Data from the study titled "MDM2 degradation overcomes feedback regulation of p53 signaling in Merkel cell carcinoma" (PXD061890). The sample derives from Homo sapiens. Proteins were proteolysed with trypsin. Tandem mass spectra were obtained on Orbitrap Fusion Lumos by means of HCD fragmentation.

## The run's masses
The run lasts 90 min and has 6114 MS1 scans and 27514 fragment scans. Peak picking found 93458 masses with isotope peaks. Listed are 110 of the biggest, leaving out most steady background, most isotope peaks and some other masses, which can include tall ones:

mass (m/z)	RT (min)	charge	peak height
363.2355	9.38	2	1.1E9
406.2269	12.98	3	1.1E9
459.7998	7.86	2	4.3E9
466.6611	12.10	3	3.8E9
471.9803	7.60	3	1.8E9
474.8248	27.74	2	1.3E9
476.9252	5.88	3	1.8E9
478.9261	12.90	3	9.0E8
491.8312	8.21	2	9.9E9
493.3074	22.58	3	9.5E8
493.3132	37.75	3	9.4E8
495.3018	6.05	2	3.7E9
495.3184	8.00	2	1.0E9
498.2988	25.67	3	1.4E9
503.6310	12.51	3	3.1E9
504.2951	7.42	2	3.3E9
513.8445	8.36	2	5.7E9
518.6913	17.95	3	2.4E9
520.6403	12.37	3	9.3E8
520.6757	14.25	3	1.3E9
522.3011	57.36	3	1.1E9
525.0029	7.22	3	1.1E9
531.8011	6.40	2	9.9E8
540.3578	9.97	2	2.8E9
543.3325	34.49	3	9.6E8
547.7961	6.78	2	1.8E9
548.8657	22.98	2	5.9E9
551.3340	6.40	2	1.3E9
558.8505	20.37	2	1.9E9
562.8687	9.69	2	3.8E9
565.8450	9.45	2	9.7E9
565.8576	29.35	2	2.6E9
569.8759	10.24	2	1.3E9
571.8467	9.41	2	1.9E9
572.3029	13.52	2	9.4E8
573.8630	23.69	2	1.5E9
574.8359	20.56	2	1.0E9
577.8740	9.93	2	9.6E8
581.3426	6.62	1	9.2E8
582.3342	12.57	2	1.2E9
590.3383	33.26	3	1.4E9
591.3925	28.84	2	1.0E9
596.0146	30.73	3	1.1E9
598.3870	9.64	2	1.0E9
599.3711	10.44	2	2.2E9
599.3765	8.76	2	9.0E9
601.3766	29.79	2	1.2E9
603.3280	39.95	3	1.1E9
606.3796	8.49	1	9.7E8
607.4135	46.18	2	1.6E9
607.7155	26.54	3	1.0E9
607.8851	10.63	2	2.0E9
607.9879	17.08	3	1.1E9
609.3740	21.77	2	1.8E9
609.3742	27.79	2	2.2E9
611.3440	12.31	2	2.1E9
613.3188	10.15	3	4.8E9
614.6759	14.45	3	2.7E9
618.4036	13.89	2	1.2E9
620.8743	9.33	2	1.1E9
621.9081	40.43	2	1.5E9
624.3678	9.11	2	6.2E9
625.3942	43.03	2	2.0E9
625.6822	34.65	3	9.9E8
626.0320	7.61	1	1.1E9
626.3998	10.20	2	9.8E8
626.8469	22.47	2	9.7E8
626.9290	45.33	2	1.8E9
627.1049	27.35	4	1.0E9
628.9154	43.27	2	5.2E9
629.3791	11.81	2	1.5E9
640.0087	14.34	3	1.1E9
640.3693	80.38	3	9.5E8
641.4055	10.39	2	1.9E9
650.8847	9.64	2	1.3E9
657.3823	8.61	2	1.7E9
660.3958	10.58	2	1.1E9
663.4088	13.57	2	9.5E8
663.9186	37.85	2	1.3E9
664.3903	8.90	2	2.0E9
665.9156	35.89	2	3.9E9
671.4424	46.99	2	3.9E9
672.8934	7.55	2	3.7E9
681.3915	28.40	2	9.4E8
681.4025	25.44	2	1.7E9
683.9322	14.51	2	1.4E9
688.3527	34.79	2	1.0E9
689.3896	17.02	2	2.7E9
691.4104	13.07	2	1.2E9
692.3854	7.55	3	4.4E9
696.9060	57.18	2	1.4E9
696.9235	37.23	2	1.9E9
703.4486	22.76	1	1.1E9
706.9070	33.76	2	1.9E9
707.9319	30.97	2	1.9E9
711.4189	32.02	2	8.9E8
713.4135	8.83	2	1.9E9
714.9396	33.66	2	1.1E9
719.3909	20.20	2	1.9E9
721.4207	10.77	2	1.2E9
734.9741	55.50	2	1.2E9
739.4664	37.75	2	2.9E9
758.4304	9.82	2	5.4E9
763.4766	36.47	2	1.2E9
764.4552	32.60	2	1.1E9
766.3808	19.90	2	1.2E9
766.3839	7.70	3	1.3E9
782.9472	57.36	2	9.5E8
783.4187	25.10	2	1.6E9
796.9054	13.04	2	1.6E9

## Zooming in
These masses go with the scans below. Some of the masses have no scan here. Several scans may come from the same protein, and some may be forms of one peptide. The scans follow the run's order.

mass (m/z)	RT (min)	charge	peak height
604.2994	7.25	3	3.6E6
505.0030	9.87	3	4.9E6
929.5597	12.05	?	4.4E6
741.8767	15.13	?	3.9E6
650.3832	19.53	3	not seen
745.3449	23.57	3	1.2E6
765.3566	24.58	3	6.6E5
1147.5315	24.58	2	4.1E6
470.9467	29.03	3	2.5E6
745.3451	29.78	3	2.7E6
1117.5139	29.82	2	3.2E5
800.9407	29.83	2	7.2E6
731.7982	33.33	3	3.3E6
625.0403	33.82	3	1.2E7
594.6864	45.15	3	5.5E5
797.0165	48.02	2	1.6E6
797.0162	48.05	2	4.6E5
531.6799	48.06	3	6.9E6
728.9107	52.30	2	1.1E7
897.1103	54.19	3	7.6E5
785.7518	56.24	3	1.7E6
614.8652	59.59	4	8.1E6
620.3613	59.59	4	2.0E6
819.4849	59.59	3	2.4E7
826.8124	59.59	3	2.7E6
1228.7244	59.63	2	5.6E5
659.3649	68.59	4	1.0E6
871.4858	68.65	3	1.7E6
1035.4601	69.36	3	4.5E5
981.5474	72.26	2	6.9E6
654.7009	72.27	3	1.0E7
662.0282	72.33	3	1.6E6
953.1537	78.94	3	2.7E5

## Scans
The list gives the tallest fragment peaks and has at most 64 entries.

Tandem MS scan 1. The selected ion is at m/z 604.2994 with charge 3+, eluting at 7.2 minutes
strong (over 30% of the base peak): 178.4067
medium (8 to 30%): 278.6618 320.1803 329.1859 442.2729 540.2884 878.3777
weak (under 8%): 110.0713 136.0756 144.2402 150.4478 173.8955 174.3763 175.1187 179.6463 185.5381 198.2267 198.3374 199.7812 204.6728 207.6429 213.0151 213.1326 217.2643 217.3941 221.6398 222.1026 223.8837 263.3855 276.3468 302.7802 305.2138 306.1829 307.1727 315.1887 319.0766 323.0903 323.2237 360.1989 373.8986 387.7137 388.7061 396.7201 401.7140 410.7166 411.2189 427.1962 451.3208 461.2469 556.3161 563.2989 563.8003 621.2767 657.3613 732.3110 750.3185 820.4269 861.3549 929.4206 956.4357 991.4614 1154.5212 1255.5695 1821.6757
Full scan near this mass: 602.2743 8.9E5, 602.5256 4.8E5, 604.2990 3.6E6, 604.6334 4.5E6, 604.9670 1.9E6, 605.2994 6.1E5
Fragment assignments:
175.12 → y1 +R
360.20 → y3 +GQ
461.25 → y4 +T
621.28 → y5 +C[Carbamidomethyl]
750.32 → y6 +E
878.38 → y7 +Q
991.46 → y8 +L
1154.52 → y9 +Y
1255.57 → y10 +T
442.27 → b1 +[TMTpro]-H
221.64 → b1 2+
556.32 → b2 +N
278.66 → b2 2+
657.36 → b3 +T
329.19 → b3 2+
820.43 → b4 +Y
410.72 → b4 2+
732.31 → y6-H2O
861.35 → y7-NH3
320.18 → b3-H2O 2+
401.71 → b4-H2O 2+
110.07 → immonium H
136.08 → immonium Y
305.21 → whole tag
Assignment: [TMTpro]-HNTYLQEC[Carbamidomethyl]TGQR [almost certain, 99%]
From: E3 ubiquitin-protein ligase UBR4 (UBR4, Q5T4S7)

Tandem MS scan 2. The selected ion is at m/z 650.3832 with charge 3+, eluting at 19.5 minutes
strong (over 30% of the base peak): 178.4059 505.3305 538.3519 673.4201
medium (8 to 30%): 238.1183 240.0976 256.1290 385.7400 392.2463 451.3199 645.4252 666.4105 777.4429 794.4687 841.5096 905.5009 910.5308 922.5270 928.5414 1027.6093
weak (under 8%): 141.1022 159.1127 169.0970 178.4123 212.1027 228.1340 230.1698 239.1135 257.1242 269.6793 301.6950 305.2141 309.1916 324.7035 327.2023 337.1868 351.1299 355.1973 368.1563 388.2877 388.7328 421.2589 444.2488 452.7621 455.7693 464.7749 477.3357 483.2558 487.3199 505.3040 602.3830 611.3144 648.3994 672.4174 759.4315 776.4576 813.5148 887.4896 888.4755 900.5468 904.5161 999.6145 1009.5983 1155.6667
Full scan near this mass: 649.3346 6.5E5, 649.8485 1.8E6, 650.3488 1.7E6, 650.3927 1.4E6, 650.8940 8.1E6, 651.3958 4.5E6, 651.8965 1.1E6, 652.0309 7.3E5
Fragment assignments:
451.32 → y1 +K[TMTpro]
538.35 → y2 +S
269.68 → y2 2+
666.41 → y3 +Q
794.47 → y4 +Q
922.53 → y5 +Q
392.25 → b1 +[TMTpro]-S
505.33 → b2 +L
602.38 → b3 +P
673.42 → b4 +A
841.51 → b6 +PA
928.54 → b7 +S
1027.61 → b8 +V
1155.67 → b9 +Q
648.40 → y3-H2O
324.70 → y3-H2O 2+
776.46 → y4-H2O
777.44 → y4-NH3
388.73 → y4-H2O 2+
904.52 → y5-H2O
905.50 → y5-NH3
452.76 → y5-H2O 2+
487.32 → b2-H2O
910.53 → b7-H2O
1009.60 → b8-H2O
477.34 → a2
645.43 → a4
813.51 → a6
900.55 → a7
999.61 → a8
141.10 → int PA-CO
169.10 → int PA
228.13 → int VQ
238.12 → int PAS-H2O
256.13 → int PAS
257.12 → int QQ
337.19 → int PAPA
355.20 → int PASV
483.26 → int PASVQ
611.31 → int PASVQQ
305.21 → whole tag
Assignment: [TMTpro]-SLPAPASVQQQSK[TMTpro] [almost certain, 99%]
From: E3 ubiquitin-protein ligase UBR4 (UBR4, Q5T4S7)

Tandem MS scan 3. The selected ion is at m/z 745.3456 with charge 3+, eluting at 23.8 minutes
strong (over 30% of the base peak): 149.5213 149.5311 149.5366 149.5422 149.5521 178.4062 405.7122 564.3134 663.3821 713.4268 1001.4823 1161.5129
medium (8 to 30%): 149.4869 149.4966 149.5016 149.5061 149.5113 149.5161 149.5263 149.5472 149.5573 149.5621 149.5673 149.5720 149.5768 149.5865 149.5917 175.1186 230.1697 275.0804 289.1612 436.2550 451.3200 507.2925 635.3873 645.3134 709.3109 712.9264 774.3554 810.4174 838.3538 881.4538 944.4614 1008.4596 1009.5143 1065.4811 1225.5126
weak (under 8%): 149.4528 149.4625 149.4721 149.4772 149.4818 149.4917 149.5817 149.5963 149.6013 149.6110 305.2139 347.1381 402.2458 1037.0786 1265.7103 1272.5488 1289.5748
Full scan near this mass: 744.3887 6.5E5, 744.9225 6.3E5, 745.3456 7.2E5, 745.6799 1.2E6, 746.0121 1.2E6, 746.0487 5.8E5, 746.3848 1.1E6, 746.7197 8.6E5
Fragment assignments:
175.12 → y1 +R
289.16 → y2 +N
402.25 → y3 +L
709.31 → y5 +C[Carbamidomethyl]M[Oxidation]
838.35 → y6 +E
1008.46 → y8 +GL
1065.48 → y9 +G
1225.51 → y10 +C[Carbamidomethyl]
436.26 → b1 +[TMTpro]-M
507.29 → b2 +A
564.31 → b3 +G
663.38 → b4 +V
810.42 → b5 +M[Oxidation]
881.45 → b6 +A
1009.51 → b7 +Q
645.31 → y5-CH4SO
774.36 → y6-CH4SO
944.46 → y8-CH4SO
1001.48 → y9-CH4SO
1161.51 → y10-CH4SO
1289.57 → y11-CH4SO
635.39 → a4
275.08 → int C[Carbamidomethyl]GG
347.14 → int M[Oxidation]AQ
305.21 → whole tag
Assignment: [TMTpro]-MAGVM[Oxidation]AQC[Carbamidomethyl]GGLEC[Carbamidomethyl]M[Oxidation]LNR [almost certain, 99%]
From: E3 ubiquitin-protein ligase UBR4 (UBR4, Q5T4S7)

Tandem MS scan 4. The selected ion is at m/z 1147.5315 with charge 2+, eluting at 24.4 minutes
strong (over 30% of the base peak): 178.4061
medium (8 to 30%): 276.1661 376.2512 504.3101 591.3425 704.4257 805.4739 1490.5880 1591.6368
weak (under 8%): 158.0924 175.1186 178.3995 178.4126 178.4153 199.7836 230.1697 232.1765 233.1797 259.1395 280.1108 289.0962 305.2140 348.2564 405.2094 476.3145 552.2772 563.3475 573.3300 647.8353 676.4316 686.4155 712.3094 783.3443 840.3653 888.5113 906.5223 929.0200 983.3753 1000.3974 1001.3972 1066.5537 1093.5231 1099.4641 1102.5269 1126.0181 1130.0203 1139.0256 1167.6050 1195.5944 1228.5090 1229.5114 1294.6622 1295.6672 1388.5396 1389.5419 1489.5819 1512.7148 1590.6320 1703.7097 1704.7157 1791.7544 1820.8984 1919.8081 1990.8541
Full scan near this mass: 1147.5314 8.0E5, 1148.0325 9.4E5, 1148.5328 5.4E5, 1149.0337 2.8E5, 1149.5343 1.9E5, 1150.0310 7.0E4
Fragment assignments:
175.12 → y1 +R
276.17 → y2 +T
405.21 → y3 +E
552.28 → y4 +F
712.31 → y5 +C[Carbamidomethyl]
783.34 → y6 +A
840.37 → y7 +G
1000.40 → y8 +C[Carbamidomethyl]
1099.46 → y9 +V
1228.51 → y10 +E
1388.54 → y11 +C[Carbamidomethyl]
1489.58 → y12 +T
1590.63 → y13 +T
1703.71 → y14 +L
376.25 → b1 +[TMTpro]-A
504.31 → b2 +Q
591.34 → b3 +S
704.43 → b4 +L
805.47 → b5 +T
906.52 → b6 +T
1066.55 → b7 +C[Carbamidomethyl]
1195.59 → b8 +E
1294.66 → b9 +V
158.09 → y1-NH3
259.14 → y2-NH3
983.38 → y8-NH3
573.33 → b3-H2O
686.42 → b4-H2O
888.51 → b6-H2O
348.26 → a1
476.31 → a2
563.35 → a3
676.43 → a4
1167.61 → a8
1139.03 → precursor-NH3 2+
289.10 → int C[Carbamidomethyl]GA
305.21 → whole tag
1001.40 → y8 isotope
1295.67 → b9 isotope
Assignment: [TMTpro]-AQSLTTC[Carbamidomethyl]EVC[Carbamidomethyl]GAC[Carbamidomethyl]FETR [almost certain, 99%]
From: Protein Wiz (WIZ, O95785)

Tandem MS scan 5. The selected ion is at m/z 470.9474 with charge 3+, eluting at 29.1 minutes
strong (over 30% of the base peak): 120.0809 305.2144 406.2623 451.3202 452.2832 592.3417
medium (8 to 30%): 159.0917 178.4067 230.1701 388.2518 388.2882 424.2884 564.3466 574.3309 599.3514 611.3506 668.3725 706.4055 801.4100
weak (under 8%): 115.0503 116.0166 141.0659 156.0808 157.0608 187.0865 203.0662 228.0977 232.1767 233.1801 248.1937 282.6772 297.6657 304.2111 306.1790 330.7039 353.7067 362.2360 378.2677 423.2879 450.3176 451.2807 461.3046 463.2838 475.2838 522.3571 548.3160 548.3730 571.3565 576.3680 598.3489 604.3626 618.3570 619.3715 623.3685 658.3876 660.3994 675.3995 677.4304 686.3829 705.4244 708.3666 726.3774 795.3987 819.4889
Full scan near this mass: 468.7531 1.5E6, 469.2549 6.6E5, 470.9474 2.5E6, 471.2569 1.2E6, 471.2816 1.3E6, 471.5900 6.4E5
Fragment assignments:
451.32 → y1 +K[TMTpro]
522.36 → y2 +A
706.41 → y4 +DS[Dehydrated]
353.71 → y4 2+
819.49 → y5 +L
406.26 → b1 +[TMTpro]-T
592.34 → b2 +W
705.42 → b3 +L
574.33 → b2-H2O
378.27 → a1
564.35 → a2
677.43 → a3
159.09 → immonium W
305.21 → whole tag
Assignment: [TMTpro]-TWLDS[Dehydrated]AK[TMTpro] [about even, 45%]; [TMTpro]-TWLD[Dehydrated]SAK[TMTpro] [about even, 45%]
Too few site-determining ions to place the modification firmly.
From: Protein 4.1 (EPB41, P11171)

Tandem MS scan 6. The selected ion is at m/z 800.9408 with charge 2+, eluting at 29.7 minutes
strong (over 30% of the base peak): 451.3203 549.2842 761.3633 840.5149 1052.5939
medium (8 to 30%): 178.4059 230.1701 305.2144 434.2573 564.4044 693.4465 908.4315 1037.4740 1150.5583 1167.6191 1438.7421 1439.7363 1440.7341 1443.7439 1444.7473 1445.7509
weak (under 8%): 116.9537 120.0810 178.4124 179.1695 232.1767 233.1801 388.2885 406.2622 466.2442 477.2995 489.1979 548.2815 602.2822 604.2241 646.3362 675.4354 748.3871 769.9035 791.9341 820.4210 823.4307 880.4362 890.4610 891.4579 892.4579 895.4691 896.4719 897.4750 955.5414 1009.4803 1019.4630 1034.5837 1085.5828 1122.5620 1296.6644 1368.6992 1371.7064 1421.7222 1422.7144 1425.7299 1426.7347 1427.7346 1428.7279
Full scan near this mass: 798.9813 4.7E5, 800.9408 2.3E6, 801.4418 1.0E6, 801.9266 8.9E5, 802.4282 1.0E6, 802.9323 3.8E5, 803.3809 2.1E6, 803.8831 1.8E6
Fragment assignments:
451.32 → y1 +K[TMTpro]
564.40 → y2 +I
693.45 → y3 +E
840.51 → y4 +F
955.54 → y5 +D
1052.59 → y6 +P
1167.62 → y7 +D
434.26 → b1 +[TMTpro]-E
549.28 → b2 +D
646.34 → b3 +P
761.36 → b4 +D
908.43 → b5 +F
1037.47 → b6 +E
1150.56 → b7 +I
675.44 → y3-H2O
1034.58 → y6-H2O
1019.46 → b6-H2O
406.26 → a1
880.44 → a5
1009.48 → a6
1122.56 → a7
791.93 → precursor-H2O 2+
489.20 → int PDFE
602.28 → int PDFEI
120.08 → immonium F
305.21 → whole tag
Assignment: [TMTpro]-EDPDFEIK[TMTpro] [almost certain, 99%]
From: Protein 4.1 (EPB41, P11171)

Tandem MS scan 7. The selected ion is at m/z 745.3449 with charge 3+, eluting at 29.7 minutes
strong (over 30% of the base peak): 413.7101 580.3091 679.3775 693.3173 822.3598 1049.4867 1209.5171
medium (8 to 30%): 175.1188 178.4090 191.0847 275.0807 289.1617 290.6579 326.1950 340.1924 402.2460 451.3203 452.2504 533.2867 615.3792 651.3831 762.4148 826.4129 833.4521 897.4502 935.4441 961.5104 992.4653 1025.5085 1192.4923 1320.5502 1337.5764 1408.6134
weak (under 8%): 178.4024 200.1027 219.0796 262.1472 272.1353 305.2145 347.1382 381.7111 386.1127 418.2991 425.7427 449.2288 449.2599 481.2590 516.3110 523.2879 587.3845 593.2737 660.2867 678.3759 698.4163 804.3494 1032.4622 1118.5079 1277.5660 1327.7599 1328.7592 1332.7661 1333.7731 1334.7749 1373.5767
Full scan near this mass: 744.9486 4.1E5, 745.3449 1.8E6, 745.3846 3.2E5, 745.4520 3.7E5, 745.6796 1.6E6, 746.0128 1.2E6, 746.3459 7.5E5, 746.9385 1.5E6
The same precursor as scan 3, but 6 min later. A modification may sit on another residue here, which would move the fragments between the two sites. Shared peaks include that scan's y1, y2 and y3.
Fragment assignments:
175.12 → y1 +R
289.16 → y2 +N
402.25 → y3 +L
533.29 → y4 +M
693.32 → y5 +C[Carbamidomethyl]
822.36 → y6 +E
935.44 → y7 +L
992.47 → y8 +G
1049.49 → y9 +G
1209.52 → y10 +C[Carbamidomethyl]
1337.58 → y11 +Q
1408.61 → y12 +A
452.25 → b1 +[TMTpro]-M[Oxidation]
523.29 → b2 +A
580.31 → b3 +G
679.38 → b4 +V
826.41 → b5 +M[Oxidation]
897.45 → b6 +A
1025.51 → b7 +Q
272.14 → y2-NH3
804.35 → y6-H2O
1032.46 → y9-NH3
1192.49 → y10-NH3
1320.55 → y11-NH3
660.29 → y11-H2O 2+
516.31 → b3-CH4SO
615.38 → b4-CH4SO
762.41 → b5-CH4SO
833.45 → b6-CH4SO
961.51 → b7-CH4SO
651.38 → a4
191.08 → int M[Oxidation]A-CO
200.10 → int AQ
219.08 → int M[Oxidation]A
275.08 → int C[Carbamidomethyl]GG
347.14 → int M[Oxidation]AQ
305.21 → whole tag
Assignment: [TMTpro]-M[Oxidation]AGVM[Oxidation]AQC[Carbamidomethyl]GGLEC[Carbamidomethyl]MLNR [almost certain, 99%]
From: E3 ubiquitin-protein ligase UBR4 (UBR4, Q5T4S7)

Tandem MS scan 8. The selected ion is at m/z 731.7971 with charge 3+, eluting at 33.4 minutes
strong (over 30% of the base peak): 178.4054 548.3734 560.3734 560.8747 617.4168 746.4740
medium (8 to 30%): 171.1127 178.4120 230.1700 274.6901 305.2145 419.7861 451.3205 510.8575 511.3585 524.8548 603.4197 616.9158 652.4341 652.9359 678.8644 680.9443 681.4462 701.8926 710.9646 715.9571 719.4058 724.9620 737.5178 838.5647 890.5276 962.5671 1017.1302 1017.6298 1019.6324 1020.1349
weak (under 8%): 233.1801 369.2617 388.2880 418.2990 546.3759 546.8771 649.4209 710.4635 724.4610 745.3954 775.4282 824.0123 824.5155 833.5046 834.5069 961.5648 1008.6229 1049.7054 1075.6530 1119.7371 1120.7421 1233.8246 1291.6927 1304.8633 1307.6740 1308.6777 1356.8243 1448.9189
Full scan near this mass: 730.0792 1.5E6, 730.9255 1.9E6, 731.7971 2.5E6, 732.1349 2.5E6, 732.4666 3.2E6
Fragment assignments:
451.32 → y1 +K[TMTpro]
548.37 → y2 +P
274.69 → y2 2+
649.42 → y3 +T
746.47 → y4 +P
833.50 → y5 +S
890.53 → y6 +G
961.56 → y7 +A
737.52 → b1 +[TMTpro]-K[TMTpro]
369.26 → b1 2+
838.56 → b2 +T
419.79 → b2 2+
524.85 → b4 2+ +PL
1119.74 → b5 +A
560.37 → b5 2+
616.92 → b6 2+ +L
652.43 → b7 2+ +A
680.94 → b8 2+ +G
724.46 → b9 2+ +S
305.21 → whole tag
560.87 → b5 2+ isotope
617.42 → b6 2+ isotope
834.51 → y5 isotope
1120.74 → b5 isotope
Assignment: [TMTpro]-K[TMTpro]TPLALAGSPTPK[TMTpro] [almost certain, 99%]
From: Protein Wiz (WIZ, O95785)

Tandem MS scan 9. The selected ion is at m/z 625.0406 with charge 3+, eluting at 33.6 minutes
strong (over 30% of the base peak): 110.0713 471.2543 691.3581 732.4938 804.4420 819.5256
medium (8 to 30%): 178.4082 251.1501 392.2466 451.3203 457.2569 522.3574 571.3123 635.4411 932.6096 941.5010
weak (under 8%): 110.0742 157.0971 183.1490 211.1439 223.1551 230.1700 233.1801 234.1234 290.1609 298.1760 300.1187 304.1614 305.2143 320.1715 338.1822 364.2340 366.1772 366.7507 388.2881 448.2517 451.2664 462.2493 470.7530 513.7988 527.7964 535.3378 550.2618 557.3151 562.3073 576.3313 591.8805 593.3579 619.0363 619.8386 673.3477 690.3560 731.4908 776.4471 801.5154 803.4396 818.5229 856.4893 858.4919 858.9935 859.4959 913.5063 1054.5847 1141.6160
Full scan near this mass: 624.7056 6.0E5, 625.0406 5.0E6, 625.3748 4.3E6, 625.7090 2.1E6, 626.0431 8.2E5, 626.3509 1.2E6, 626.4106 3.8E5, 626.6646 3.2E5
Fragment assignments:
451.32 → y1 +K[TMTpro]
522.36 → y2 +A
635.44 → y3 +L
732.49 → y4 +P
366.75 → y4 2+
819.53 → y5 +S
932.61 → y6 +I
535.34 → y7 2+ +H
591.88 → y8 2+ +L
392.25 → b1 +[TMTpro]-S
576.33 → b3 +PS
691.36 → b4 +D
804.44 → b5 +L
941.50 → b6 +H
471.25 → b6 2+
1054.58 → b7 +I
527.80 → b7 2+
1141.62 → b8 +S
571.31 → b8 2+
619.84 → b9 2+ +P
801.52 → y5-H2O
673.35 → b4-H2O
462.25 → b6-H2O 2+
562.31 → b8-H2O 2+
776.45 → a5
913.51 → a6
619.04 → precursor-H2O 3+
183.15 → int PL-CO
211.14 → int PL
223.16 → int LH-CO
251.15 → int LH
298.18 → int ISP
300.12 → int PSD
320.17 → int HIS-H2O
338.18 → int HIS
364.23 → int LHI
366.18 → int DLH
451.27 → int LHIS
550.26 → int PSDLH
110.07 → immonium H
305.21 → whole tag
Assignment: [TMTpro]-SPSDLHISPLAK[TMTpro] [almost certain, 99%]
From: Protein Wiz (WIZ, O95785)

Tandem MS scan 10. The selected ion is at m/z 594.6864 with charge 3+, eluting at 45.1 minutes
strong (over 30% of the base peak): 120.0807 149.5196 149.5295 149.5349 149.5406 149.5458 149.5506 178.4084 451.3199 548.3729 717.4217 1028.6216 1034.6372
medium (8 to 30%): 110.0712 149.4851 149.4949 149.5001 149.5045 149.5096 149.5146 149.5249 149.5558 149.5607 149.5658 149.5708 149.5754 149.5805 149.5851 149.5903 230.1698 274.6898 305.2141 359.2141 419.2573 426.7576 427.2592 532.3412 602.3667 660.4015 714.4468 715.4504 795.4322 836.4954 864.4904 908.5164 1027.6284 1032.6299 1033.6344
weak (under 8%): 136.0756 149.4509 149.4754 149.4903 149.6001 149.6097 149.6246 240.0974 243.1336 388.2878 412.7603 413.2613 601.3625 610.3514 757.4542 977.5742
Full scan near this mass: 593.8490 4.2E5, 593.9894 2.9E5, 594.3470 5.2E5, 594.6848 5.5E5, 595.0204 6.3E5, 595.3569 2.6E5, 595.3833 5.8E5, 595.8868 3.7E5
Fragment assignments:
451.32 → y1 +K[TMTpro]
548.37 → y2 +P
274.69 → y2 2+
419.26 → b1 +[TMTpro]-N
532.34 → b2 +L
660.40 → b3 +Q
717.42 → b4 +G
864.49 → b5 +F
977.57 → b6 +L
836.50 → a5
120.08 → immonium F
305.21 → whole tag
Assignment: [TMTpro]-NLQGFLEQPK[TMTpro] [almost certain, 99%]
From: E3 ubiquitin-protein ligase UBR4 (UBR4, Q5T4S7)

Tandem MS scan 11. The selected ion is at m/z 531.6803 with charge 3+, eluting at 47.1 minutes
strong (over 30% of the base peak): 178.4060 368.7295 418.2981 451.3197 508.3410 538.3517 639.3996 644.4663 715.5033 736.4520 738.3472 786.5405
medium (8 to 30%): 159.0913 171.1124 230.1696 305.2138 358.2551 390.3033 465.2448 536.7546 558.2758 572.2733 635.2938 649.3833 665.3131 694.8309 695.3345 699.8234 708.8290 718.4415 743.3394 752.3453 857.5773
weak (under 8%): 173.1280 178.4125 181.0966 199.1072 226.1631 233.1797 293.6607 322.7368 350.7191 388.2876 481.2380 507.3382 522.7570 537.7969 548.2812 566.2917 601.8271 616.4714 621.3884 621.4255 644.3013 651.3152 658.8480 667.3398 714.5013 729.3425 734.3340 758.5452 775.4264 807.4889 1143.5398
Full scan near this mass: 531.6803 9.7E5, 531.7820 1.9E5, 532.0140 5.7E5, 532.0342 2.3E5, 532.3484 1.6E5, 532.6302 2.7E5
Fragment assignments:
451.32 → y1 +K[TMTpro]
226.16 → y1 2+
538.35 → y2 +S
639.40 → y3 +T
736.45 → y4 +P
368.73 → y4 2+
807.49 → y5 +A
418.30 → b1 +[TMTpro]-I
644.47 → b3 +LL
715.50 → b4 +A
786.54 → b5 +A
857.58 → b6 +A
621.39 → y3-H2O
718.44 → y4-H2O
390.30 → a1
616.47 → a3
758.55 → a5
171.11 → int PT-CO
181.10 → int PT-H2O
199.11 → int PT
305.21 → whole tag
Assignment: [TMTpro]-ILLAAAPTSK[TMTpro] [almost certain, 99%]
From: Striatin-interacting protein 1 (STRIP1, Q5VSL9) (or a close relative)

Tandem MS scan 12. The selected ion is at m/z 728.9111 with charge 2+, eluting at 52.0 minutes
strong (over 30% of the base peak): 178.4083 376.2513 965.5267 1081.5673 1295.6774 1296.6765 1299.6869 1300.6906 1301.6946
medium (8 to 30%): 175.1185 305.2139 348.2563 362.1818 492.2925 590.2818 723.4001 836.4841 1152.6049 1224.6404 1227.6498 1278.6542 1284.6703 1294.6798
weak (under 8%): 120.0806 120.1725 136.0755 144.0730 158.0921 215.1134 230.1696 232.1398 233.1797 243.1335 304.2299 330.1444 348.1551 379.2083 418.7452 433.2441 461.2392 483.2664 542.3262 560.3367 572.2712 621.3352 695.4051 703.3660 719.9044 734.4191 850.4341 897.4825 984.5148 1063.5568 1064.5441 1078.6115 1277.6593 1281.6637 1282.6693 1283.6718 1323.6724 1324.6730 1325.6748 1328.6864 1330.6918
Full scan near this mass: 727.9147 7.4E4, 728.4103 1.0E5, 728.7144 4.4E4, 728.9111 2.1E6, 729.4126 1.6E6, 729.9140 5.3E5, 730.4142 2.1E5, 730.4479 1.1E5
Fragment assignments:
175.12 → y1 +R
232.14 → y2 +G
379.21 → y3 +F
492.29 → y4 +I
621.34 → y5 +E
734.42 → y6 +I
897.48 → y7 +Y
984.51 → y8 +S
1081.57 → y9 +P
376.25 → b1 +[TMTpro]-A
560.34 → b3 +PS
723.40 → b4 +Y
836.48 → b5 +I
965.53 → b6 +E
1078.61 → b7 +I
158.09 → y1-NH3
215.11 → y2-NH3
362.18 → y3-NH3
1063.56 → y9-H2O
1064.54 → y9-NH3
542.33 → b3-H2O
348.26 → a1
695.41 → a4
719.90 → precursor-H2O 2+
330.14 → int PSY-H2O
348.16 → int PSY
461.24 → int PSYI
590.28 → int PSYIE
703.37 → int PSYIEI
120.08 → immonium F
136.08 → immonium Y
305.21 → whole tag
Assignment: [TMTpro]-APSYIEIFGR [almost certain, 99%]
From: E3 ubiquitin-protein ligase UBR4 (UBR4, Q5T4S7)

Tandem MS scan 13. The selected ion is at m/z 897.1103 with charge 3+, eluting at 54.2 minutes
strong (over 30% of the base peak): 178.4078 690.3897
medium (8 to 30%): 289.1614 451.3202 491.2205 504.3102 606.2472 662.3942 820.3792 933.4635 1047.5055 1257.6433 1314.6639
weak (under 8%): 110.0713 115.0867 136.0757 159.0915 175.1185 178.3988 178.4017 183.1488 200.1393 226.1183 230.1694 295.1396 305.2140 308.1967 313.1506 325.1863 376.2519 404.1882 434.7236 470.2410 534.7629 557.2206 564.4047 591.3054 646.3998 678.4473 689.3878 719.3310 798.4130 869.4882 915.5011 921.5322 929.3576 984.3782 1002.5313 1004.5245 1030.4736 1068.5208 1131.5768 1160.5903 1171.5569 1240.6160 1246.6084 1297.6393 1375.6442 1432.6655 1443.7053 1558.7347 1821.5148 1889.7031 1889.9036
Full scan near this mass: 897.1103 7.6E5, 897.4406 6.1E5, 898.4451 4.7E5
Fragment assignments:
175.12 → y1 +R
289.16 → y3 +GG
404.19 → y4 +D
491.22 → y5 +S
606.25 → y6 +D
719.33 → y7 +L
820.38 → y8 +T
933.46 → y9 +L
1047.51 → y10 +N
1160.59 → y11 +L
1257.64 → y12 +P
1314.66 → y13 +G
1443.71 → y14 +E
1558.73 → y15 +D
376.25 → b1 +[TMTpro]-A
504.31 → b2 +Q
690.39 → b3 +W
915.50 → b5 +PQ
1002.53 → b6 +S
1131.58 → b7 +E
1246.61 → b8 +D
1375.64 → b9 +E
1432.67 → b10 +G
1030.47 → y10-NH3
1240.62 → y12-NH3
1297.64 → y13-NH3
662.39 → a3
226.12 → int PQ
295.14 → int PQS-H2O
313.15 → int PQS
325.19 → int PLN
557.22 → int PQSED
159.09 → immonium W
305.21 → whole tag
Assignment: [TMTpro]-AQWPQSEDEGPLNLTLDSDGGR [almost certain, 99%]
From: a variant or close relative of Protein Wiz (WIZ, O95785)

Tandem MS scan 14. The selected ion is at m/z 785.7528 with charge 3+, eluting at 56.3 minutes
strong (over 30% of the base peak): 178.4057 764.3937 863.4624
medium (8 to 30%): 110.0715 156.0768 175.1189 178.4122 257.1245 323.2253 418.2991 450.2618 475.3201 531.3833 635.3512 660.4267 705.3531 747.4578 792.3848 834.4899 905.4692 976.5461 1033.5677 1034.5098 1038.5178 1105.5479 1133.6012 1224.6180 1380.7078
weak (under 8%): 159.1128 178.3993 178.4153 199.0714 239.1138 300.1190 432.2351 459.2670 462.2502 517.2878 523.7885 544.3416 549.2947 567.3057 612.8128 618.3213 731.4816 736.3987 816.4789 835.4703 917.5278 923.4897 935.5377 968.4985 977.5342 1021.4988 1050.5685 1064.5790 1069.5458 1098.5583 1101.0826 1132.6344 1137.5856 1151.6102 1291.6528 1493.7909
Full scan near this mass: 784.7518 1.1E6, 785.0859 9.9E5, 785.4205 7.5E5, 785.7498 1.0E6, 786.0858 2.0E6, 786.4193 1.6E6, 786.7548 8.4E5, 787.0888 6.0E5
Fragment assignments:
175.12 → y1 +R
618.32 → y5
705.35 → y6 +S
792.38 → y7 +S
905.47 → y8 +I
1034.51 → y9 +E
1105.55 → y10 +A
1291.65 → y12 +SV
418.30 → b1 +[TMTpro]-L
531.38 → b2 +L
660.43 → b3 +E
747.46 → b4 +S
834.49 → b5 +S
935.54 → b6 +T
1064.58 → b7 +E
1151.61 → b8 +S
816.48 → b5-H2O
917.53 → b6-H2O
1133.60 → b8-H2O
Assignment: [TMTpro]-LLESSTESVAEISSNSLER [highly likely, 90%]
From: E3 ubiquitin-protein ligase UBR4 (UBR4, Q5T4S7)

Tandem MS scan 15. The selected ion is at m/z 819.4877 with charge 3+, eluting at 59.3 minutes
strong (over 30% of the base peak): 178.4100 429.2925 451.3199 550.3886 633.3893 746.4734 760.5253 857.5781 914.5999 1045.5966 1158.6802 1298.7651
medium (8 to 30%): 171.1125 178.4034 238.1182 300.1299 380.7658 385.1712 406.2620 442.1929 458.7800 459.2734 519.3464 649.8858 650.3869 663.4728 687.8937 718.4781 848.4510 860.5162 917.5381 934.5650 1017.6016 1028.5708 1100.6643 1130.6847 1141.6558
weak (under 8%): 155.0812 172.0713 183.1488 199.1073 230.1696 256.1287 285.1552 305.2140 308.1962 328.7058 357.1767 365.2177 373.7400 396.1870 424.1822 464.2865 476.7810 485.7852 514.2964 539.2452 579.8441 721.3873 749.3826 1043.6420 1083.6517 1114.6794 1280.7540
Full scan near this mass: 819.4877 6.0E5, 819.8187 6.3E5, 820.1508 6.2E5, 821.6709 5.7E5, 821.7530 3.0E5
Fragment assignments:
451.32 → y1 +K[TMTpro]
550.39 → y2 +V
663.47 → y3 +L
760.53 → y4 +P
380.77 → y4 2+
857.58 → y5 +P
429.29 → y5 2+
914.60 → y6 +G
1043.64 → y7 +E
1100.66 → y8 +G
1298.77 → y10 +PT
649.89 → y10 2+
406.26 → b1 +[TMTpro]-T
519.35 → b2 +L
633.39 → b3 +N
746.47 → b4 +I
860.52 → b5 +N
917.54 → b6 +G
1045.60 → b7 +Q
1158.68 → b8 +I
1280.75 → y10-H2O
1028.57 → b7-NH3
1141.66 → b8-NH3
718.48 → a4
1017.60 → a7
1130.68 → a8
155.08 → int GP
171.11 → int PT-CO
172.07 → int NG
199.11 → int PT
238.12 → int PTG-H2O
256.13 → int PTG
285.16 → int ING
300.13 → int NGQ
308.20 → int PPL
365.22 → int GPPL
385.17 → int PTGE
442.19 → int PTGEG
539.25 → int PTGEGP
305.21 → whole tag
650.39 → y10 2+ isotope
Assignment: [TMTpro]-TLNINGQIPTGEGPPLVK[TMTpro] [almost certain, 99%]
From: Protein 4.1 (EPB41, P11171)

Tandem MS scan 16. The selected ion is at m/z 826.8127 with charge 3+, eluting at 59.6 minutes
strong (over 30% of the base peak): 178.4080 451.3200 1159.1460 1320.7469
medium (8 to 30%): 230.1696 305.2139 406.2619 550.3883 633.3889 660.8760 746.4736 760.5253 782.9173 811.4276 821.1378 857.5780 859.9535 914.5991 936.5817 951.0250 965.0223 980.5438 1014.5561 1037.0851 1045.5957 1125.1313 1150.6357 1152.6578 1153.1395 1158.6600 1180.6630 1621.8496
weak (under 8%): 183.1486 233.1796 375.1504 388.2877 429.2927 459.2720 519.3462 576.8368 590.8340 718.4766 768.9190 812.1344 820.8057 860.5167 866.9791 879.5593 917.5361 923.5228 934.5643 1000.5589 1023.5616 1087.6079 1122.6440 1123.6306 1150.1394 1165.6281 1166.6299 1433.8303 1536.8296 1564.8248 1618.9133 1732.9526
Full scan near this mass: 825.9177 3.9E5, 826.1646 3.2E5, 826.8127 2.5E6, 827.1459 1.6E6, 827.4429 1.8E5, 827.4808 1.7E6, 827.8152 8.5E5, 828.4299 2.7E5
Relative to scan 15, the neutral mass is about 21.97 Da heavier. Shared peaks include that scan's b6, b7, y1, y2, y4, y5, y5 2+ and y6. Moved by the same mass, divided by the ion's charge: that scan's y8 to 1122.64, y10 to 1320.75, y10 2+ to 660.88.
Fragment assignments:
451.32 → y1 +K[TMTpro]
550.39 → y2 +V
760.53 → y4 +PL
857.58 → y5 +P
429.29 → y5 2+
914.60 → y6 +G
1122.64 → y8 +GE[Cation:Na]
1320.75 → y10 +PT
660.88 → y10 2+
1433.83 → y11 +I
1618.91 → y13 +GQ
1732.95 → y14 +N
866.98 → y14 2+
923.52 → y15 2+ +I
980.54 → y16 2+ +N
1037.09 → y17 2+ +L
406.26 → b1 +[TMTpro]-T
519.35 → b2 +L
633.39 → b3 +N
746.47 → b4 +I
860.52 → b5 +N
917.54 → b6 +G
1045.60 → b7 +Q
1564.82 → b12
1621.85 → b13 +G
718.48 → a4
1536.83 → a12
820.81 → precursor-H2O 3+
821.14 → precursor-NH3 3+
305.21 → whole tag
Assignment: [TMTpro]-TLNINGQIPTGEGPPLVK[TMTpro], carrying a sodium ion in place of a proton (+21.982 Da) at an undetermined site [highly likely, 90%]
From: Protein 4.1 (EPB41, P11171)

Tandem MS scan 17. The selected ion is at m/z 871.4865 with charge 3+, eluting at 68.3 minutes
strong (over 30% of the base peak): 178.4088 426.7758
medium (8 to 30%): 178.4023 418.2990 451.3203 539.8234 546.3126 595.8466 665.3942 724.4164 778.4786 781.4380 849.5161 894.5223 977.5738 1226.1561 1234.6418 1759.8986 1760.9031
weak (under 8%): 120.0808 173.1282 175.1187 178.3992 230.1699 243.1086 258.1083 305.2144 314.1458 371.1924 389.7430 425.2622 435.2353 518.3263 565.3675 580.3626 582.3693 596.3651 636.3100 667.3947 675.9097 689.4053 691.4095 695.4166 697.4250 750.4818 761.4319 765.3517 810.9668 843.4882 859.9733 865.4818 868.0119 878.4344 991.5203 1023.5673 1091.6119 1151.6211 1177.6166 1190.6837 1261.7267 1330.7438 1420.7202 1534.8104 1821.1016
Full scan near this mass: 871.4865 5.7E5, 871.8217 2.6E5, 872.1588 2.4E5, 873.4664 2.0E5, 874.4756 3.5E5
Fragment assignments:
451.32 → y1 +K[TMTpro]
580.36 → y2 +E
667.39 → y3 +S
724.42 → y4 +G
781.44 → y5 +G
894.52 → y6 +L
1023.57 → y7 +E
1151.62 → y8 +Q
761.43 → y12 2+
518.33 → b2 +[TMTpro]-NV
665.39 → b3 +F
778.48 → b4 +I
849.52 → b5 +A
977.57 → b6 +Q
1091.61 → b7 +N
1190.68 → b8 +V
1261.73 → b9 +A
1330.74 → b10-H2O
750.48 → a4
865.48 → precursor-H2O 3+
314.15 → int AQN
371.19 → int LQE
120.08 → immonium F
305.21 → whole tag
Assignment: [TMTpro]-NVFIAQNVASLQELGGSEK[TMTpro] [almost certain, 99%]
From: E3 ubiquitin-protein ligase UBR4 (UBR4, Q5T4S7)
Probable second peptide in the scan: [TMTpro]-K[TMTpro]DPELWGSVLLESNPYR (3+), giving y1 175.12, y3 435.24, y5 636.31, y6 765.35, y7 878.43, y8 991.52, y10 1177.62, y11 1234.64, y12 1420.72, y15 1759.90

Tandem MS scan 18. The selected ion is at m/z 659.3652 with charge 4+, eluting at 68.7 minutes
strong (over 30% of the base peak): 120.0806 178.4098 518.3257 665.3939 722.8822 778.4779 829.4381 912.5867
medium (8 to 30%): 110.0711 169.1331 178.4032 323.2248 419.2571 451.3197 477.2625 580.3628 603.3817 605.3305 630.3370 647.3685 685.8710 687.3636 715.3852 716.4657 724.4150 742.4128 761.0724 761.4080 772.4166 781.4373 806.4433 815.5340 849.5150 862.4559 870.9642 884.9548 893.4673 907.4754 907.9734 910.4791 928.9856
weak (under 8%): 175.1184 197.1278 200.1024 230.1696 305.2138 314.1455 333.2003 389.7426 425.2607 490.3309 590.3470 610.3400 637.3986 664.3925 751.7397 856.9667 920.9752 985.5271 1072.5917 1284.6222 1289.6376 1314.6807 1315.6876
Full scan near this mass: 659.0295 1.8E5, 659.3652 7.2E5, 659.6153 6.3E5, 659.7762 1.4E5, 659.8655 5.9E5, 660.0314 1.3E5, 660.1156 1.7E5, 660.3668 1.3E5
Against scan 17, the neutral mass is about 21.99 Da heavier. Shared peaks include scan 17's b2, b3, b4, b5, y1, y2, y4 and y5. Moved by the same mass, divided by the ion's charge: that scan's y12 2+ to 772.42.
Fragment assignments:
451.32 → y1 +K[TMTpro]
580.36 → y2 +E
724.42 → y4 +GS
781.44 → y5 +G
687.36 → y10 2+
722.88 → y11 2+ +A
772.42 → y12 2+ +V
829.44 → y13 2+ +N
893.47 → y14 2+ +Q
928.99 → y15 2+ +A
985.53 → y16 2+ +I
419.26 → b1 +[TMTpro]-N
518.33 → b2 +V
665.39 → b3 +F
778.48 → b4 +I
849.52 → b5 +A
884.95 → y14-NH3 2+
490.33 → a2
637.40 → a3
200.10 → int AQ
314.15 → int AQN
120.08 → immonium F
305.21 → whole tag
Assignment: [TMTpro]-NVFIAQNVASLQELGGSEK[TMTpro], carrying a sodium ion in place of a proton (+21.982 Da) at an undetermined site [highly likely, 90%]
From: E3 ubiquitin-protein ligase UBR4 (UBR4, Q5T4S7)

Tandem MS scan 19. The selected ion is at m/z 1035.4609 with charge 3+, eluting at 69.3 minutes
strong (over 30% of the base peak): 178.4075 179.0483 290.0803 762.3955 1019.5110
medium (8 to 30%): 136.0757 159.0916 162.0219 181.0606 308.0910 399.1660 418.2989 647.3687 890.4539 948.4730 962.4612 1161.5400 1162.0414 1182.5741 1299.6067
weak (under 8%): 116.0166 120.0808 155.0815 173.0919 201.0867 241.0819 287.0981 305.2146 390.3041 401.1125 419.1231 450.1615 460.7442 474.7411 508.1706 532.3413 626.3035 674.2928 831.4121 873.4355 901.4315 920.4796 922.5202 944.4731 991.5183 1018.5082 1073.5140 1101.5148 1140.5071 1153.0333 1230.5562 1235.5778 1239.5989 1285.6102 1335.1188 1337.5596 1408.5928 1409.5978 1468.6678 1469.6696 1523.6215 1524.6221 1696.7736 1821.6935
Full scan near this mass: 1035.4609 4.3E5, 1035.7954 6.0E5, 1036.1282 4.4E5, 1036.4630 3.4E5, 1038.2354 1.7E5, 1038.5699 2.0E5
Fragment assignments:
179.05 → y1 +C[Carbamidomethyl]
308.09 → y2 +E
508.17 → y4 +AE
1337.56 → y10
1408.59 → y11 +A
1523.62 → y12 +D
418.30 → b1 +[TMTpro]-L
532.34 → b2 +N
647.37 → b3 +D
762.40 → b4 +D
948.47 → b5 +W
1019.51 → b6 +A
1182.57 → b7 +Y
1239.60 → b8 +G
1468.67 → b10 +ND
1696.77 → b12 +LD
962.46 → b14 2+ +AR
1161.54 → b17 2+ +PWD
290.08 → y2-H2O
419.12 → y3-H2O
1153.03 → b17-NH3 2+
390.30 → a1
920.48 → a5
991.52 → a6
173.09 → int AE-CO
201.09 → int AE
287.10 → int GND
399.17 → int PWD
450.16 → int YGND
674.29 → int PWDFQ
120.08 → immonium F
136.08 → immonium Y
159.09 → immonium W
305.21 → whole tag
1162.04 → b17 2+ isotope
1409.60 → y11 isotope
1469.67 → b10 isotope
1524.62 → y12 isotope
Assignment: [TMTpro]-LNDDWAYGNDLDARPWDFQAEEC[Carbamidomethyl] [almost certain, 99%]
From: Striatin-interacting protein 1 (STRIP1, Q5VSL9)

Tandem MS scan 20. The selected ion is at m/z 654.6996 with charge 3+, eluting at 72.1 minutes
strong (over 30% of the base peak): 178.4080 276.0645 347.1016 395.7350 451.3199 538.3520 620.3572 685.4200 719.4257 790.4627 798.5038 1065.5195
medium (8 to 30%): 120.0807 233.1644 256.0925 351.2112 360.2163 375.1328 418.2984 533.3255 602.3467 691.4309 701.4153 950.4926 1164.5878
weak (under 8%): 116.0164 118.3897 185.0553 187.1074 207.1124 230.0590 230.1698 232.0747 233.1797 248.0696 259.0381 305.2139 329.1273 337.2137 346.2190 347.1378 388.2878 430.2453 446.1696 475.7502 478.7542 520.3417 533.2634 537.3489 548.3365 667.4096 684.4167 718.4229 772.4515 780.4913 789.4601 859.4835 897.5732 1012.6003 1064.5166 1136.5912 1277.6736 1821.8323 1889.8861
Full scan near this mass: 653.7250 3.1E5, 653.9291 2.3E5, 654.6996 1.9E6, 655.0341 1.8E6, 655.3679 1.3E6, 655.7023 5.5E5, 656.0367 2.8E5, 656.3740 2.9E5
Fragment assignments:
451.32 → y1 +K[TMTpro]
538.35 → y2 +S
685.42 → y3 +F
798.50 → y4 +L
897.57 → y5 +V
1012.60 → y6 +D
418.30 → b1 +[TMTpro]-L
533.33 → b2 +D
620.36 → b3 +S
719.43 → b4 +V
790.46 → b5 +A
950.49 → b6 +C[Carbamidomethyl]
1065.52 → b7 +D
1164.59 → b8 +V
1277.67 → b9 +L
520.34 → y2-H2O
667.41 → y3-H2O
780.49 → y4-H2O
602.35 → b3-H2O
701.42 → b4-H2O
772.45 → b5-H2O
691.43 → a4
1136.59 → a8
187.11 → int SV
232.07 → int AC[Carbamidomethyl]
248.07 → int C[Carbamidomethyl]D-CO
276.06 → int C[Carbamidomethyl]D
347.10 → int AC[Carbamidomethyl]D
375.13 → int C[Carbamidomethyl]DV
446.17 → int VAC[Carbamidomethyl]D
120.08 → immonium F
305.21 → whole tag
Assignment: [TMTpro]-LDSVAC[Carbamidomethyl]DVLFSK[TMTpro] [almost certain, 99%]
From: E3 ubiquitin-protein ligase UBR4 (UBR4, Q5T4S7)

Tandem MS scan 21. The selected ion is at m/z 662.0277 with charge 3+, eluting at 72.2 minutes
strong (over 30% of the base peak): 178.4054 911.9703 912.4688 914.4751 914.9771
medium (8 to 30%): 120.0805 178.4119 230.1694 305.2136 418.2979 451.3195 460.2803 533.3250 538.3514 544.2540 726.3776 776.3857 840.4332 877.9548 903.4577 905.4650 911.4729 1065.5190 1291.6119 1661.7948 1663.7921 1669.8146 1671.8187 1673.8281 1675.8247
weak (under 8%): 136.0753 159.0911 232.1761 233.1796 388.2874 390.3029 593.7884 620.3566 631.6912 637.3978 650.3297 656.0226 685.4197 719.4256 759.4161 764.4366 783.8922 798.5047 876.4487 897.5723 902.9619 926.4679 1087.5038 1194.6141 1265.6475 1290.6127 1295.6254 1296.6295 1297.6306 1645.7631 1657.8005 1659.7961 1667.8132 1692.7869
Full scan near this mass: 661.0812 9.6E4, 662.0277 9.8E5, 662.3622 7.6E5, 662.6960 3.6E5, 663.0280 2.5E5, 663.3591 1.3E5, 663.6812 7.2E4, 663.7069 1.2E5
Against scan 20, this peptide measures about 21.98 Da heavier. The peaks in common include that scan's b2, b3, b4, y1, y2, y3, y4 and y5. Shifted by that mass: scan 20's b7 to 1087.50.
Fragment assignments:
451.32 → y1 +K[TMTpro]
538.35 → y2 +S
685.42 → y3 +F
798.50 → y4 +L
897.57 → y5 +V
1194.61 → y7 +C[Carbamidomethyl]D[Cation:Na]
1265.65 → y8 +A
726.38 → y10 2+ +SV
783.89 → y11 2+ +D
418.30 → b1 +[TMTpro]-L
533.33 → b2 +D
620.36 → b3 +S
719.43 → b4 +V
1087.50 → b7 +AC[Carbamidomethyl]D[Cation:Na]
390.30 → a1
656.02 → precursor-H2O 3+
120.08 → immonium F
305.21 → whole tag
Assignment: [TMTpro]-LDSVAC[Carbamidomethyl]DVLFSK[TMTpro], carrying a sodium ion in place of a proton (+21.982 Da) at an undetermined site [highly likely, 90%]
From: E3 ubiquitin-protein ligase UBR4 (UBR4, Q5T4S7)

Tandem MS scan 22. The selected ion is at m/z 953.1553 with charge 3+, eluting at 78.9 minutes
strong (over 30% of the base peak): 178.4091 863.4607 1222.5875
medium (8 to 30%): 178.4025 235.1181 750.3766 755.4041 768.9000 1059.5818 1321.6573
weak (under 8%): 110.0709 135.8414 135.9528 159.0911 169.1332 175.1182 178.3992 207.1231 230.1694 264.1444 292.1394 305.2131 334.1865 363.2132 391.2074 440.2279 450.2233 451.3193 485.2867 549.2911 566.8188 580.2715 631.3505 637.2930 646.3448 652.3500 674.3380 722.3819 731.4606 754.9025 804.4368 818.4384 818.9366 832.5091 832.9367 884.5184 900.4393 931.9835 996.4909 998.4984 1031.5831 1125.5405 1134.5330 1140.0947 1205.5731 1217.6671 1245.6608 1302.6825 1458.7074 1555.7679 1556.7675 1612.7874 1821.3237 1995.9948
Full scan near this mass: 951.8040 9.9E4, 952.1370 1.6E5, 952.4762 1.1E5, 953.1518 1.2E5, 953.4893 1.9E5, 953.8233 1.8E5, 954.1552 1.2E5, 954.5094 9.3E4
Fragment assignments:
175.12 → y1 +R
996.49 → y9
1125.54 → y10 +E
1222.59 → y11 +P
1321.66 → y12 +V
1458.71 → y13 +H
1555.77 → y14 +P
1612.79 → y15 +G
580.27 → b2 +[TMTpro]-C[Carbamidomethyl]N[Deamidated]
637.29 → b3 +G
750.38 → b4 +L
863.46 → b5 +L
1059.58 → b7 +PV
1245.66 → b8 +W
1302.68 → b9 +G
768.90 → b11 2+ +PH
818.44 → b12 2+ +V
722.38 → a4
1031.58 → a7
1217.67 → a8
207.12 → int PH-CO
235.12 → int PH
292.14 → int GPH
334.19 → int PHV
391.21 → int GPHV
440.23 → int PVWG
674.34 → int PVWGPH
110.07 → immonium H
159.09 → immonium W
305.21 → whole tag
818.94 → b12 2+ isotope
1556.77 → y14 isotope
Assignment: [TMTpro]-C[Carbamidomethyl]N[Deamidated]GLLPVWGPHVPESAFATC[Carbamidomethyl]LAR [almost certain, 99%]
From: E3 ubiquitin-protein ligase UBR4 (UBR4, Q5T4S7)

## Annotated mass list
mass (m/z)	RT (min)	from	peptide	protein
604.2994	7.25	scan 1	[TMTpro]-HNTYLQEC[Carbamidomethyl]TGQR	UBR4
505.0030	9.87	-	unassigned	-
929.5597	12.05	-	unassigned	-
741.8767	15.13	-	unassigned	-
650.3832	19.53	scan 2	[TMTpro]-SLPAPASVQQQSK[TMTpro]	UBR4
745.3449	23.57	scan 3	[TMTpro]-MAGVM[Oxidation]AQC[Carbamidomethyl]GGLEC[Carbamidomethyl]M[Oxidation]LNR	UBR4
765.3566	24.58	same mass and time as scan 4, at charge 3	[TMTpro]-AQSLTTC[Carbamidomethyl]EVC[Carbamidomethyl]GAC[Carbamidomethyl]FETR	WIZ
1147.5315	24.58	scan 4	[TMTpro]-AQSLTTC[Carbamidomethyl]EVC[Carbamidomethyl]GAC[Carbamidomethyl]FETR	WIZ
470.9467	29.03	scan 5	[TMTpro]-TWLDS[Dehydrated]AK[TMTpro] (site uncertain)	EPB41
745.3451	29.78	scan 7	[TMTpro]-M[Oxidation]AGVM[Oxidation]AQC[Carbamidomethyl]GGLEC[Carbamidomethyl]MLNR	UBR4
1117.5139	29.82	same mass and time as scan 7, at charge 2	[TMTpro]-M[Oxidation]AGVM[Oxidation]AQC[Carbamidomethyl]GGLEC[Carbamidomethyl]MLNR	UBR4
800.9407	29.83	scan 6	[TMTpro]-EDPDFEIK[TMTpro]	EPB41
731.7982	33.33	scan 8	[TMTpro]-K[TMTpro]TPLALAGSPTPK[TMTpro]	WIZ
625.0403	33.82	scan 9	[TMTpro]-SPSDLHISPLAK[TMTpro]	WIZ
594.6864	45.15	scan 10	[TMTpro]-NLQGFLEQPK[TMTpro]	UBR4
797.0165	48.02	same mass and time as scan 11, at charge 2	[TMTpro]-ILLAAAPTSK[TMTpro]	STRIP1 (or a close relative)
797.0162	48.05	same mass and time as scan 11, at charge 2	[TMTpro]-ILLAAAPTSK[TMTpro]	STRIP1 (or a close relative)
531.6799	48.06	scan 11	[TMTpro]-ILLAAAPTSK[TMTpro]	STRIP1 (or a close relative)
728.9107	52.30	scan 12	[TMTpro]-APSYIEIFGR	UBR4
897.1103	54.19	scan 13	[TMTpro]-AQWPQSEDEGPLNLTLDSDGGR	a variant or close relative of WIZ
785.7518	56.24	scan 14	[TMTpro]-LLESSTESVAEISSNSLER	UBR4
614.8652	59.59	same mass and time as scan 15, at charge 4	[TMTpro]-TLNINGQIPTGEGPPLVK[TMTpro]	EPB41
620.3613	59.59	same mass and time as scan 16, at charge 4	[TMTpro]-TLNINGQIPTGEGPPLVK[TMTpro] with a sodium ion in place of a proton (+21.982 Da) (unlocalised)	EPB41
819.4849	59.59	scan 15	[TMTpro]-TLNINGQIPTGEGPPLVK[TMTpro]	EPB41
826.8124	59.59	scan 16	[TMTpro]-TLNINGQIPTGEGPPLVK[TMTpro] and a sodium ion in place of a proton (+21.982 Da), position not fixed by the fragments	EPB41
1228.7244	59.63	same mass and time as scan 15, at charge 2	[TMTpro]-TLNINGQIPTGEGPPLVK[TMTpro]	EPB41
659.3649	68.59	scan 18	[TMTpro]-NVFIAQNVASLQELGGSEK[TMTpro] with a sodium ion in place of a proton (+21.982 Da) (unlocalised)	UBR4
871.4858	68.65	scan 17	[TMTpro]-NVFIAQNVASLQELGGSEK[TMTpro]	UBR4
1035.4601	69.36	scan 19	[TMTpro]-LNDDWAYGNDLDARPWDFQAEEC[Carbamidomethyl]	STRIP1
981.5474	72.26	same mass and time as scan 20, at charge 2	[TMTpro]-LDSVAC[Carbamidomethyl]DVLFSK[TMTpro]	UBR4
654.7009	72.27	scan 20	[TMTpro]-LDSVAC[Carbamidomethyl]DVLFSK[TMTpro]	UBR4
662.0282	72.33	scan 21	[TMTpro]-LDSVAC[Carbamidomethyl]DVLFSK[TMTpro], carrying a sodium ion in place of a proton (+21.982 Da) at an undetermined site	UBR4
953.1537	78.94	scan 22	[TMTpro]-C[Carbamidomethyl]N[Deamidated]GLLPVWGPHVPESAFATC[Carbamidomethyl]LAR	UBR4

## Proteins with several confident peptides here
- Scans 1, 2, 3, 7, 10, 12, 14, 17, 18, 20, 21 and 22: 9 peptides of E3 ubiquitin-protein ligase UBR4 (UBR4, Q5T4S7). These scans cover residues 237-255, 948-959, 1318-1336, 2364-2373, 2514-2526, 4475-4491, 4916-4950 and 5013-5022 of its 5183 residues.
- Scans 4, 8, 9 and 13: 4 peptides of Protein Wiz (WIZ, O95785) or of its close relatives.
- Scans 5, 6, 15 and 16: 3 peptides of Protein 4.1 (EPB41, P11171). These scans cover residues 164-171, 263-269 and 716-733 of its 864 residues.
- Scans 11 and 19: 2 peptides of Striatin-interacting protein 1 (STRIP1, Q5VSL9). These scans cover residues 527-536 and 747-769 of its 837 residues. 1 of the peptides could also come from a close relative.